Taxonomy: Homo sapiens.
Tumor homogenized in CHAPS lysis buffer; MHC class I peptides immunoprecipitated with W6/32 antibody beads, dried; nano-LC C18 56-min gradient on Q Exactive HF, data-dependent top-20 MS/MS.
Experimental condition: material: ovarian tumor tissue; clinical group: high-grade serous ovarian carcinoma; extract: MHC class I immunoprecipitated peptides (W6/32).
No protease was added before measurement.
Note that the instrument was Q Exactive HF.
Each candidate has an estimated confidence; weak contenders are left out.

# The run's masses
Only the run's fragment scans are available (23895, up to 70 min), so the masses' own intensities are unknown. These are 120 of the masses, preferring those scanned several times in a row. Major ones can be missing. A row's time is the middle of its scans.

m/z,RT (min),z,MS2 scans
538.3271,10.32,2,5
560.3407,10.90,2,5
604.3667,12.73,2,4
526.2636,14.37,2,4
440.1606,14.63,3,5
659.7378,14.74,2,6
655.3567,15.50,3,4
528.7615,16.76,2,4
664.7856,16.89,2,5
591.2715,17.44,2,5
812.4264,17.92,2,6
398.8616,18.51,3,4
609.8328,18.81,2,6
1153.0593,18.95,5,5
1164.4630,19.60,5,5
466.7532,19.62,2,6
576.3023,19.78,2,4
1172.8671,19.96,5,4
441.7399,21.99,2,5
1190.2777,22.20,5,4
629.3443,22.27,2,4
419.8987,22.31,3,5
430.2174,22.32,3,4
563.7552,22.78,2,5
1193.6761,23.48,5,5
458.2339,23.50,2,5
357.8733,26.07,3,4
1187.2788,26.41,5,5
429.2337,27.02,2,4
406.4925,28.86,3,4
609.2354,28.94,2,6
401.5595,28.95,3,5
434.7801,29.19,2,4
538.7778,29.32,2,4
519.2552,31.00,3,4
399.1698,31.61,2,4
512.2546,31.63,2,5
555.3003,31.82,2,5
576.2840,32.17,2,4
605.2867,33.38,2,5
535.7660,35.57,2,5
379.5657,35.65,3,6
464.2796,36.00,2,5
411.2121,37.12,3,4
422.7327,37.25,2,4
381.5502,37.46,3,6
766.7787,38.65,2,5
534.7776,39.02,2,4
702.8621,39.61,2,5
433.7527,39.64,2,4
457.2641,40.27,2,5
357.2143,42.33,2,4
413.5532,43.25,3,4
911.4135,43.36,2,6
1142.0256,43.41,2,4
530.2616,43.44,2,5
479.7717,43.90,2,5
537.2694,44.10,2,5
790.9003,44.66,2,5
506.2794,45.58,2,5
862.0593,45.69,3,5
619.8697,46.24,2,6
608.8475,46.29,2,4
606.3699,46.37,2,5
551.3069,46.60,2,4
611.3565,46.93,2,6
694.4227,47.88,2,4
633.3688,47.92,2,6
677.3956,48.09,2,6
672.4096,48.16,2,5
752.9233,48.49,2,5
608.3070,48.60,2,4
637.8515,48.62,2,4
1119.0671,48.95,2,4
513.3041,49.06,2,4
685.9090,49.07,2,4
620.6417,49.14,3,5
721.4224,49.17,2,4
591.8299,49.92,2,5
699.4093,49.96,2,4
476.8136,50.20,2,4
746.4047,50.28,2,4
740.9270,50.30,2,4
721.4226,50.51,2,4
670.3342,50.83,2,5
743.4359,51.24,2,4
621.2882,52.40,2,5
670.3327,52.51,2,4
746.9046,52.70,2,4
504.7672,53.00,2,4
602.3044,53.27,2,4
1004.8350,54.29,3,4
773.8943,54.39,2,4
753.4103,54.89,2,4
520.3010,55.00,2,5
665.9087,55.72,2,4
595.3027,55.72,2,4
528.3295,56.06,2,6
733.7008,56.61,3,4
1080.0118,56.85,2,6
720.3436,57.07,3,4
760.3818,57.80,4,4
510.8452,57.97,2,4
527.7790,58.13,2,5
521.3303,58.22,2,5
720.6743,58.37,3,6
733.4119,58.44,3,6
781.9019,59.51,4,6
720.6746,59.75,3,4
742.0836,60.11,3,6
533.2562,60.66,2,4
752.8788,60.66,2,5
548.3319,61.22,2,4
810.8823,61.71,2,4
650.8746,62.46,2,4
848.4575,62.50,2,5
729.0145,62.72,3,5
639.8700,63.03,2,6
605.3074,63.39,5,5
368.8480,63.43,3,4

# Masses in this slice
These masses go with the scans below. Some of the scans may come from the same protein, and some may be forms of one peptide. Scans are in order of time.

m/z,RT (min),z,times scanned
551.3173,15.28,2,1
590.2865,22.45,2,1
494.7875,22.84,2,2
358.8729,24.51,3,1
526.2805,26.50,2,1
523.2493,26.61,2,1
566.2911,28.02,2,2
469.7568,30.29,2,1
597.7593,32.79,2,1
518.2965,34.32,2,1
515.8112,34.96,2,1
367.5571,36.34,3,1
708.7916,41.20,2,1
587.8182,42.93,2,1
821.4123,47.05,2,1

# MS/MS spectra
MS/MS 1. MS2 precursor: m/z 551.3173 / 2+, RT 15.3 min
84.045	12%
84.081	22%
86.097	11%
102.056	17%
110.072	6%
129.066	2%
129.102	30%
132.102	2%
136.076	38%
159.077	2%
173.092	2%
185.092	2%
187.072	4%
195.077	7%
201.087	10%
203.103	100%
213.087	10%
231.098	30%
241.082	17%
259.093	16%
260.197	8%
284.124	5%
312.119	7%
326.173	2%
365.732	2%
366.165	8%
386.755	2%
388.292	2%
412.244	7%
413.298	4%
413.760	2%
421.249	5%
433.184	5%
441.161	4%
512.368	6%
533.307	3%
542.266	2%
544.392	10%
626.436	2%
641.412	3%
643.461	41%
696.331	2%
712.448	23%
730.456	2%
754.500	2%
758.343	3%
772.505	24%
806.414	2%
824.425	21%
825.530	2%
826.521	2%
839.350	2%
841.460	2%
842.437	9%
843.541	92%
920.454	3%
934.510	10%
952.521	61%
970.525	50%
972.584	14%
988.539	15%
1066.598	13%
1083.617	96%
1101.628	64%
Match: EEAEVRKKL (0.99)
Source protein: Ubiquitin carboxyl-terminal hydrolase 8 (USP8, P40818)
Fragment annotation: y7 843.541 | parent 1101.628 | b8-H2O 952.521 | b8 970.525 | y5 643.461 | a2 231.098 | y6 772.505 | imm K-NH3 84.081 | b7-H2O 824.425 | b2-H2O 241.082 | a1 102.056 | b2 259.093 | y8 972.584 | imm E-H2O 84.045 | imm L/I 86.097 | y4 544.392 | EA internal 201.087 | b7 842.437 | y2 260.197 | b3-H2O 312.119 | VRKK internal 512.368 | RKK internal 413.298 | b4-H2O 441.161 | b6-H2O 696.331 | y7-NH3 826.521 | y3 388.292 | y5-NH3 626.436 | y1 132.102 | y6^2 386.755 | y7-H2O 825.530 | EA-CO internal 173.092 | y6-H2O 754.500 | y7-NH3^2 413.760

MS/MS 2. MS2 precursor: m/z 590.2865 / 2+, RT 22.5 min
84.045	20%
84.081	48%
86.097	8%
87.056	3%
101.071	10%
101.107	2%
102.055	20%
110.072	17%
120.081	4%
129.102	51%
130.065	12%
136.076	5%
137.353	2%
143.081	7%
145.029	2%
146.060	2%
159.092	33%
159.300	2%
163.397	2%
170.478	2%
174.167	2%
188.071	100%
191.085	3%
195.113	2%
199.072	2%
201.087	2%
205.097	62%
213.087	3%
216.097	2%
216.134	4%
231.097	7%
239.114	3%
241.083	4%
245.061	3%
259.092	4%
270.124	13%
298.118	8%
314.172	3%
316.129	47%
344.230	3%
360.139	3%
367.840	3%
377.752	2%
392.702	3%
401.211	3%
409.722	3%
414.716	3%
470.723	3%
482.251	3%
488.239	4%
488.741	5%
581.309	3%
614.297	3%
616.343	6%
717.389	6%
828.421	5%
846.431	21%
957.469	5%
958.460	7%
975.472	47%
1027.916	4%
Match: KSKGSQTEEW (0.99)
Source protein: Zinc finger MYM-type protein 3 (ZMYM3, Q14202)
Fragment annotation: y1 205.097 | imm K-NH3 84.081 | y2-H2O 316.129 | b9 975.472 | imm W 159.092 | b8 846.431 | imm E-H2O 84.045 | imm E 102.055 | imm Q 101.071 | b7 717.389 | b6 616.343 | b9-H2O 957.469 | b8-H2O 828.421 | b2 216.134 | b9^2 488.239 | KGSQ internal 401.211 | TEE internal 360.139 | b3 344.230 | b8-H2O^2 414.716 | a1 101.107

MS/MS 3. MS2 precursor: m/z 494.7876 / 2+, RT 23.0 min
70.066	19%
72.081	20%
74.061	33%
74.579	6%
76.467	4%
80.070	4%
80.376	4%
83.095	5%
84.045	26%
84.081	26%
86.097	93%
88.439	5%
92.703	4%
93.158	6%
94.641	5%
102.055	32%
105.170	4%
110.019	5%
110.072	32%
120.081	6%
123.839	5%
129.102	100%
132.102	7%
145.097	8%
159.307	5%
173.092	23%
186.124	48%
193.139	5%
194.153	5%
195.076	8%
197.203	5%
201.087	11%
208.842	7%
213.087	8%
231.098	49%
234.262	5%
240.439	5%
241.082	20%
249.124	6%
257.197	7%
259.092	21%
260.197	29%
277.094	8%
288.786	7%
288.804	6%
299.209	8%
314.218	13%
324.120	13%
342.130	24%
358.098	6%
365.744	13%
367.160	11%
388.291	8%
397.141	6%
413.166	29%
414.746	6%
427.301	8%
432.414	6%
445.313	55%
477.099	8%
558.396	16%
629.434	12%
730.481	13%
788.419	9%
Match: EETAIGKKI (0.99)
Source protein: Splicing factor 3A subunit 1 (SF3A1, Q15459)
Fragment annotation: imm L/I 86.097 | y4 445.313 | a2 231.098 | GK internal 186.124 | imm T 74.061 | a1 102.055 | y2 260.197 | b4-H2O 413.166 | imm E-H2O 84.045 | imm K-NH3 84.081 | b3-H2O 342.130 | TA internal 173.092 | b2 259.092 | b2-H2O 241.082 | y5 558.396 | y7 730.481 | GKK internal 314.218 | y7^2 365.744 | y6 629.434 | IGK internal 299.209 | y3 388.291 | y4-H2O 427.301 | TA-CO internal 145.097 | y1 132.102 | KK internal 257.197

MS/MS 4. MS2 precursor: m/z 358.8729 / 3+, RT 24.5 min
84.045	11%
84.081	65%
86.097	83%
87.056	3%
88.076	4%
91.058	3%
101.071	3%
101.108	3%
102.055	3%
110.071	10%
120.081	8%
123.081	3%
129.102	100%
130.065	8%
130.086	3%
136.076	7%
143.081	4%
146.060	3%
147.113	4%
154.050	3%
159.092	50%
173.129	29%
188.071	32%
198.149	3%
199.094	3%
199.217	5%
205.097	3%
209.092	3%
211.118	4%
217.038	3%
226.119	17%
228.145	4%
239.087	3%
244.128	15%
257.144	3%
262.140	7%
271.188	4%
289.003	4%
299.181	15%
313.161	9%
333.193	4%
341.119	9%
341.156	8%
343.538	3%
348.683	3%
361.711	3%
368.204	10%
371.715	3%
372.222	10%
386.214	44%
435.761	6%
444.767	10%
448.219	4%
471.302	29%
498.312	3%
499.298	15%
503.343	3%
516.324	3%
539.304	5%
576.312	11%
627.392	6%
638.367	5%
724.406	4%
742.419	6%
Match: RAASLKDKW (0.99)
Source protein: Bridge-like lipid transfer protein family member 1 (BLTP1, Q2LD37)
Fragment annotation: imm L/I 86.097 | imm K-NH3 84.081 | imm W 159.092 | b4 386.214 | a5 471.302 | b3 299.181 | b5 499.298 | y4 576.312 | b4-H2O 368.204 | KDK internal 372.222 | b7 742.419 | b8^2 435.761 | b6 627.392 | b2 228.145 | y2 333.193 | b7-H2O 724.406 | y3 448.219 | b2-NH3 211.118 | a3 271.188 | b7^2 371.715 | y1 205.097 | imm K 101.108

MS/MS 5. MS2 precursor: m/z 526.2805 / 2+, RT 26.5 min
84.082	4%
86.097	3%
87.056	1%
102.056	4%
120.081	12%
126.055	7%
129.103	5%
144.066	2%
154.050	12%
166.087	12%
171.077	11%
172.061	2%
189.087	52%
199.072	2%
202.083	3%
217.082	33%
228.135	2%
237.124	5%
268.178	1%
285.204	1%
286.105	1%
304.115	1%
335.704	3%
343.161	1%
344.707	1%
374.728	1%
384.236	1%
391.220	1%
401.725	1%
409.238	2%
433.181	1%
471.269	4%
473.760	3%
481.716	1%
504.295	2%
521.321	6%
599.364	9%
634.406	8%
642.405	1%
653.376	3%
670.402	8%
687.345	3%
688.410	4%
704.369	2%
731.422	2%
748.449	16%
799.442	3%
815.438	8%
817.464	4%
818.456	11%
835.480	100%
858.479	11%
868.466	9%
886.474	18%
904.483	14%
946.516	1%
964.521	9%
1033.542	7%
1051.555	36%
Match: SESNLRKAF (0.99)
Source protein: Transitional endoplasmic reticulum ATPase (VCP, P55072)
Fragment annotation: y7 835.480 | a2 189.087 | parent 1051.555 | b2 217.082 | b8 886.474 | y6 748.449 | imm F 120.081 | y1 166.087 | a8 858.479 | y7-NH3 818.456 | b8-H2O 868.466 | y8 964.521 | y5 634.406 | b7 815.438 | y4 521.321 | y2 237.124 | y7-H2O 817.464 | imm E 102.056 | imm K-NH3 84.082 | SNLR internal 471.269 | imm L/I 86.097 | SN internal 202.083 | b6 687.345 | y8-H2O^2 473.760 | b2-H2O 199.072 | NL internal 228.135 | y7-H2O^2 409.238 | y4-NH3 504.295 | y6-NH3 731.422 | y8-H2O 946.516 | y6^2 374.728 | b3-H2O 286.105 | b3 304.115 | NLR internal 384.236 | imm N 87.056 | RK internal 285.204

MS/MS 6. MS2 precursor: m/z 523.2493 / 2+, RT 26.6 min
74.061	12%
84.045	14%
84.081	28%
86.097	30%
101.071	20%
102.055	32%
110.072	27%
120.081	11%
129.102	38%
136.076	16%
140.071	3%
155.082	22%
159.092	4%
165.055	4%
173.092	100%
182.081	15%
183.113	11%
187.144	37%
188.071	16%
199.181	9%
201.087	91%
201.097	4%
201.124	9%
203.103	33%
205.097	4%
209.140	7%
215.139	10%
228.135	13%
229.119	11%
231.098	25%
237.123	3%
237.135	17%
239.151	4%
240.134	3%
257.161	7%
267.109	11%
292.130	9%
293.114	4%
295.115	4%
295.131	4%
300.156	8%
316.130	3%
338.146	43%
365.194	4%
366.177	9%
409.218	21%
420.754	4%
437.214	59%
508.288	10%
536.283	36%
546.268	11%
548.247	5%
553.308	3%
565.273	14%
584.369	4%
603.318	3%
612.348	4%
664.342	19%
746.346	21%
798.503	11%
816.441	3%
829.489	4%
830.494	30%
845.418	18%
Match: AEVAEHVQY (0.65)
Source protein: Geminin (GMNN, O75496), if the peptide is right
Fragment annotation: a2 173.092 | b2 201.087 | VAEH internal 437.214 | AEH internal 338.146 | imm E 102.055 | imm H 110.072 | y6 746.346 | imm Q 101.071 | y7 845.418 | imm Y 136.076 | y1 182.081 | imm E-H2O 84.045 | y4 546.268 | EHV internal 366.177 | y2-H2O 292.130 | b3 300.156 | y2-NH3 293.114 | HVQ internal 365.194

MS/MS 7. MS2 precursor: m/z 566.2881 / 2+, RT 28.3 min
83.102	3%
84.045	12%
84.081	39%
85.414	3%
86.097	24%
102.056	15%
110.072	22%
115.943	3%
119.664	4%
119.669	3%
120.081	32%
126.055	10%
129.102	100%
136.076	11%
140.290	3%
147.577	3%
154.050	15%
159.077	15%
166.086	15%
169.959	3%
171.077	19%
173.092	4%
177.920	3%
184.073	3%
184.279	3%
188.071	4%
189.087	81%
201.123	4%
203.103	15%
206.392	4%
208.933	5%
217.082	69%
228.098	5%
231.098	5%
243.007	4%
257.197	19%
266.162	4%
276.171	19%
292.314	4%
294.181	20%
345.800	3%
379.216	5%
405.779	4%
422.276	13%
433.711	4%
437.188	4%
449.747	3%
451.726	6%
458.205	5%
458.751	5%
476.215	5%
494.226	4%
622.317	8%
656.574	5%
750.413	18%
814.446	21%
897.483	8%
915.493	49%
Match: SETGSTFKKF (0.99)
Source protein: A-kinase anchor protein 12 (AKAP12, Q02952)
Fragment annotation: a2 189.087 | b2 217.082 | y8 915.493 | imm K-NH3 84.081 | imm F 120.081 | y7 814.446 | y2 294.181 | y2-H2O 276.171 | y1 166.086 | imm E 102.056 | y3 422.276 | imm E-H2O 84.045 | y8-H2O 897.483 | y6^2 379.216

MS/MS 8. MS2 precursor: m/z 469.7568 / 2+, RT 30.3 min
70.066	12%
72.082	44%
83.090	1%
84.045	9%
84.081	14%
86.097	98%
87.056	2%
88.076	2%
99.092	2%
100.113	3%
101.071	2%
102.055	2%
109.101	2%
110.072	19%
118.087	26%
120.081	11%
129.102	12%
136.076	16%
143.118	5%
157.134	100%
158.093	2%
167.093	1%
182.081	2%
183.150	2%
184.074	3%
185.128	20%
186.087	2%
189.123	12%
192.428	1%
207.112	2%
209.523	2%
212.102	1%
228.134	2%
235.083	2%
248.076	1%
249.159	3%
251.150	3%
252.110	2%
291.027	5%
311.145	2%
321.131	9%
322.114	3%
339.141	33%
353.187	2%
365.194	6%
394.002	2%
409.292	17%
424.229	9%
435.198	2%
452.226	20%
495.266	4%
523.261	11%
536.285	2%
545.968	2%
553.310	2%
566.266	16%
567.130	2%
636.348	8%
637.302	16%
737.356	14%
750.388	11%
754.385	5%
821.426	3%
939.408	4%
Match: ALSNHLNAV (0.99)
Source protein: Kinesin light chain 1 (KLC1, Q07866)
Fragment annotation: a2 157.134 | imm L/I 86.097 | imm V 72.082 | SNH internal 339.141 | y1 118.087 | LSNH internal 452.226 | b2 185.128 | imm H 110.072 | y7-NH3 737.356 | y2 189.123 | b7 750.388 | b5 523.261 | SNH-H2O internal 321.131 | b6 636.348 | NHL internal 365.194 | y7 754.385 | a5 495.266 | HL internal 251.150 | b8 821.426 | y5 553.310 | y5-NH3 536.285 | NH internal 252.110 | NA internal 186.087 | imm N 87.056 | NA-CO internal 158.093 | LN internal 228.134

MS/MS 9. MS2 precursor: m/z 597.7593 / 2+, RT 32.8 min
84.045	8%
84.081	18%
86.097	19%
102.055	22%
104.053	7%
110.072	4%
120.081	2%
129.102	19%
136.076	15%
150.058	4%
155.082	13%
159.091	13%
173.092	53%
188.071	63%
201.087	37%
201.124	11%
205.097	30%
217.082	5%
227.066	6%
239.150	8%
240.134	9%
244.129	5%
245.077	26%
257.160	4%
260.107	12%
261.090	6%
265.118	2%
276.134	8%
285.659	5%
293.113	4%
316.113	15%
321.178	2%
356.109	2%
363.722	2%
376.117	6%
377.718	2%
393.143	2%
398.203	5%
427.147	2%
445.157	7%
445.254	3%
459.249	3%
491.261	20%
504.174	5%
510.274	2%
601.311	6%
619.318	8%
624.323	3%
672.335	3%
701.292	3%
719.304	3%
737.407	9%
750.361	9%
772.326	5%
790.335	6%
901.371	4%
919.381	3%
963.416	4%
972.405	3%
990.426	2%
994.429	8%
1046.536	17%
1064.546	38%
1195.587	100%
Match: AEDEMQKSAW (0.99)
Source protein: Exophilin-5 (EXPH5, Q8NEV8)
Fragment annotation: a2 173.092 | b2 201.087 | y1 205.097 | imm E 102.055 | y4 491.261 | imm K-NH3 84.081 | b3 316.113 | imm W 159.091 | y6 750.361 | y8 994.429 | y2 276.134 | imm E-H2O 84.045 | y5 619.318 | imm M 104.053 | b4 445.157 | y5-H2O 601.311 | DEM internal 376.117 | DEMQ internal 504.174 | b8-H2O 901.371 | b8 919.381 | b9-H2O 972.405 | b9 990.426 | b4-H2O 427.147

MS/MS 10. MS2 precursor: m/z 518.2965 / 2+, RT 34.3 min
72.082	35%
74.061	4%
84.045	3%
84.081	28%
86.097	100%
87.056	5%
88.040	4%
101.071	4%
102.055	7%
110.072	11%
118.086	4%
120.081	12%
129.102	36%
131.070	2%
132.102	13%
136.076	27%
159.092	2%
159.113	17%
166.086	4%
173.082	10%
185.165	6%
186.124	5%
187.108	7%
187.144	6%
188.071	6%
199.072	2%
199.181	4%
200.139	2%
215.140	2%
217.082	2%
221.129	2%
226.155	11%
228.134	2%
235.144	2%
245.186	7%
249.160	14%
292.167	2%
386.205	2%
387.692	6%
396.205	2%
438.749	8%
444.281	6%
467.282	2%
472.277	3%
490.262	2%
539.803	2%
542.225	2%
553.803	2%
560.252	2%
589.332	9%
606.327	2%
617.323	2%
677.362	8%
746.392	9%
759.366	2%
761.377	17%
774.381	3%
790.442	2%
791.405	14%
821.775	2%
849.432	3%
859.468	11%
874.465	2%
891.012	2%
Match: KYKDAANLL (0.85)
Source protein: Kinesin light chain 1 (KLC1, Q07866)
Fragment annotation: imm L/I 86.097 | imm K-NH3 84.081 | imm Y 136.076 | b7 791.405 | y1 132.102 | b6 677.362 | y2 245.186 | b7-NH3^2 387.692 | imm N 87.056 | imm D 88.040 | b7-NH3 774.381 | KDAA internal 386.205 | b5 606.327 | b2 292.167 | b7^2 396.205

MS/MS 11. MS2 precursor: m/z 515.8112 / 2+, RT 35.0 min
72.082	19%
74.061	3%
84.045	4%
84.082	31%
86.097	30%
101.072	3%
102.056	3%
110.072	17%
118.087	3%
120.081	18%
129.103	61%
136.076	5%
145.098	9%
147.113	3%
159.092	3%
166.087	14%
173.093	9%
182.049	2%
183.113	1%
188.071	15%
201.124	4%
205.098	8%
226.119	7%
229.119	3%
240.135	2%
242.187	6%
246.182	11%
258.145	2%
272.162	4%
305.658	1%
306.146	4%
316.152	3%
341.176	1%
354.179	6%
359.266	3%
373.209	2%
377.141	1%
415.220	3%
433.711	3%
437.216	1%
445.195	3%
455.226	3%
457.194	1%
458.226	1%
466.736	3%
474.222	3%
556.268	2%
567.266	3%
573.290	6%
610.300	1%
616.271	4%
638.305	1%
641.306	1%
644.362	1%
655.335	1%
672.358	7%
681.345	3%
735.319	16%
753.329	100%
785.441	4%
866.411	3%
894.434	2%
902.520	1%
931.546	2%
Match: KETDVVLKV (0.99)
Source protein: A-kinase anchor protein 12 (AKAP12, Q02952)
Fragment annotation: imm K-NH3 84.082 | imm L/I 86.097 | imm V 72.082 | y2 246.182 | b6 672.358 | b5 573.290 | b7 785.441 | imm E-H2O 84.045 | y1 118.087 | imm T 74.061 | y3 359.266 | imm E 102.056 | b4 474.222 | b2-H2O 240.135 | b2 258.145 | b5-NH3 556.268 | a6 644.362 | b6-NH3 655.335 | b4-NH3 457.194 | y8 902.520

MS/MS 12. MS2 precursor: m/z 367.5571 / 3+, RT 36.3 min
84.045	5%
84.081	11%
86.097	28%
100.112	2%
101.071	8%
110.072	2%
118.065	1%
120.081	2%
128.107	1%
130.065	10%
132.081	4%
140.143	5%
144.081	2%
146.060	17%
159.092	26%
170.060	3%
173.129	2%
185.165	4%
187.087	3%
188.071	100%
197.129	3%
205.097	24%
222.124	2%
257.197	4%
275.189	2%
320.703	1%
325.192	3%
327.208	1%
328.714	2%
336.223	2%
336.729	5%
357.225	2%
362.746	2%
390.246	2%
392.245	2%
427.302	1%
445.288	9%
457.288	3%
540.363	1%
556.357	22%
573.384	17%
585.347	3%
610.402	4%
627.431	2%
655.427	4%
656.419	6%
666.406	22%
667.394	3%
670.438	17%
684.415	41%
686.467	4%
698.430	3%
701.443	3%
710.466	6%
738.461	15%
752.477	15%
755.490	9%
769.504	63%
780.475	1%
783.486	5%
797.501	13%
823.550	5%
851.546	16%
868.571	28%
Match: VTRAKQIVW (0.99)
Source protein: Phosphoglycerate kinase 1 (PGK1, P00558)
Fragment annotation: a7 769.504 | b6 684.415 | imm L/I 86.097 | imm W 159.092 | y1 205.097 | b6-H2O 666.406 | b5 556.357 | b7 797.501 | imm K-NH3 84.081 | imm Q 101.071 | a6 656.419 | imm Q-NH3 84.045 | b6-NH3 667.394 | TRAK internal 457.288 | y1-H2O 187.087 | b3 357.225 | a2 173.129 | b7-H2O^2 390.246 | b7-NH3 780.475

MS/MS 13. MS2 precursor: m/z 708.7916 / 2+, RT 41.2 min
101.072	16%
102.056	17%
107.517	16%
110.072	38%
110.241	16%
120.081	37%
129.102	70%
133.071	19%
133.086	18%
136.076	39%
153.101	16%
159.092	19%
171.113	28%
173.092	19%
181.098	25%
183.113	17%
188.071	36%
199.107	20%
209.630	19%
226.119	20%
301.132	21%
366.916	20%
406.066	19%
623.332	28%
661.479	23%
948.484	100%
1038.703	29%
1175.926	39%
Match: no confident match

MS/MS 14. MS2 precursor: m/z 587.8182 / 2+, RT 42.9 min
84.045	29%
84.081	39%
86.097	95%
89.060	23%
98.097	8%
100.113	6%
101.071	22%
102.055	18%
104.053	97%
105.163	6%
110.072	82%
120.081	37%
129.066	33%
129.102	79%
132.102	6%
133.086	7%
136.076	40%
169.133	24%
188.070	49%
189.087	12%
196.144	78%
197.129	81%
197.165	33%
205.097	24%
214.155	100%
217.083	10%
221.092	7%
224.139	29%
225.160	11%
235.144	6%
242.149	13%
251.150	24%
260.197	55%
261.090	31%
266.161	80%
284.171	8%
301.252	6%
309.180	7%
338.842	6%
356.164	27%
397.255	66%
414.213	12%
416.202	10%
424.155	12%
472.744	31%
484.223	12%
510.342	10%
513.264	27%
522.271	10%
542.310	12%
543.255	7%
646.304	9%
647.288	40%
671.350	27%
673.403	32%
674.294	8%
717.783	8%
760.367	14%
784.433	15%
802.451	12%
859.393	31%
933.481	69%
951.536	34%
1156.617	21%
Match: QIMEYIHKI (0.99)
Source protein: Rho guanine nucleotide exchange factor 12 (ARHGEF12, Q9NZN5)
Fragment annotation: a2 214.155 | imm M 104.053 | imm L/I 86.097 | imm H 110.072 | HK internal 266.161 | y7 933.481 | y3 397.255 | y2 260.197 | imm Y 136.076 | b5-H2O 647.288 | imm K-NH3 84.081 | y5 673.403 | ME internal 261.090 | imm E-H2O 84.045 | b2-H2O 224.139 | b8-H2O^2 513.264 | b3-NH3 356.164 | IH internal 251.150 | a1 101.071 | imm E 102.055 | y6-H2O 784.433 | b6-H2O 760.367 | b2 242.149 | YIH internal 414.213 | b4-H2O 484.223 | YIHK internal 542.310 | MEY internal 424.155 | y6 802.451 | y4 510.342 | b8^2 522.271 | EYIH internal 543.255 | y1 132.102

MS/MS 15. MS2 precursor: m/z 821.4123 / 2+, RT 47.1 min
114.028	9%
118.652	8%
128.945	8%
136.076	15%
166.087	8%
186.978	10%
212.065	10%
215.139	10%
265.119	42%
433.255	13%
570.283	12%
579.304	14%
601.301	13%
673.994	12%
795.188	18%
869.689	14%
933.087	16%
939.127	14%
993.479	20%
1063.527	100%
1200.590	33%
Match: RYLPYNQQHLYF (0.90)
Source protein: Fatty acid desaturase 3 (FADS3, Q9Y5Q0)
Fragment annotation: b8 1063.527 | b9 1200.590 | imm Y 136.076 | y4 579.304 | b3 433.255 | y1 166.087

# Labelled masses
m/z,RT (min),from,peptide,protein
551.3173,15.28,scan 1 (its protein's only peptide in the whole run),EEAEVRKKL,USP8 (rests on one peptide)
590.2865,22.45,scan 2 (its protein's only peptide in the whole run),KSKGSQTEEW,ZMYM3 (rests on one peptide)
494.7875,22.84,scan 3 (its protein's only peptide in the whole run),EETAIGKKI,SF3A1 (rests on one peptide)
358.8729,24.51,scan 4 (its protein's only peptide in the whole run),RAASLKDKW,BLTP1 (rests on one peptide)
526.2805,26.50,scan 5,SESNLRKAF,VCP
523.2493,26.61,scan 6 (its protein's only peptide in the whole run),AEVAEHVQY (uncertain),"GMNN, if the peptide is right (rests on one peptide)"
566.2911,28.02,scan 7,SETGSTFKKF,AKAP12
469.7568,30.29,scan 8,ALSNHLNAV,KLC1
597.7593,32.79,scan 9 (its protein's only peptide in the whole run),AEDEMQKSAW,EXPH5 (rests on one peptide)
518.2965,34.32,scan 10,KYKDAANLL,KLC1
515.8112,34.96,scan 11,KETDVVLKV,AKAP12
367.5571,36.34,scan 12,VTRAKQIVW,PGK1
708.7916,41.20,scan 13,unlabelled,-
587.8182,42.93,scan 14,QIMEYIHKI,ARHGEF12
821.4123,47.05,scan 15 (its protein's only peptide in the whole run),RYLPYNQQHLYF,FADS3 (rests on one peptide)

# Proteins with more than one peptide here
- Scans 7 and 11: 2 peptides of A-kinase anchor protein 12 (AKAP12, Q02952). These scans cover residues 290-299 and 1088-1096 of its 1782 residues.
- Scans 8 and 10: 2 peptides of Kinesin light chain 1 (KLC1, Q07866). These scans cover residues 91-99 and 270-278 of its 573 residues.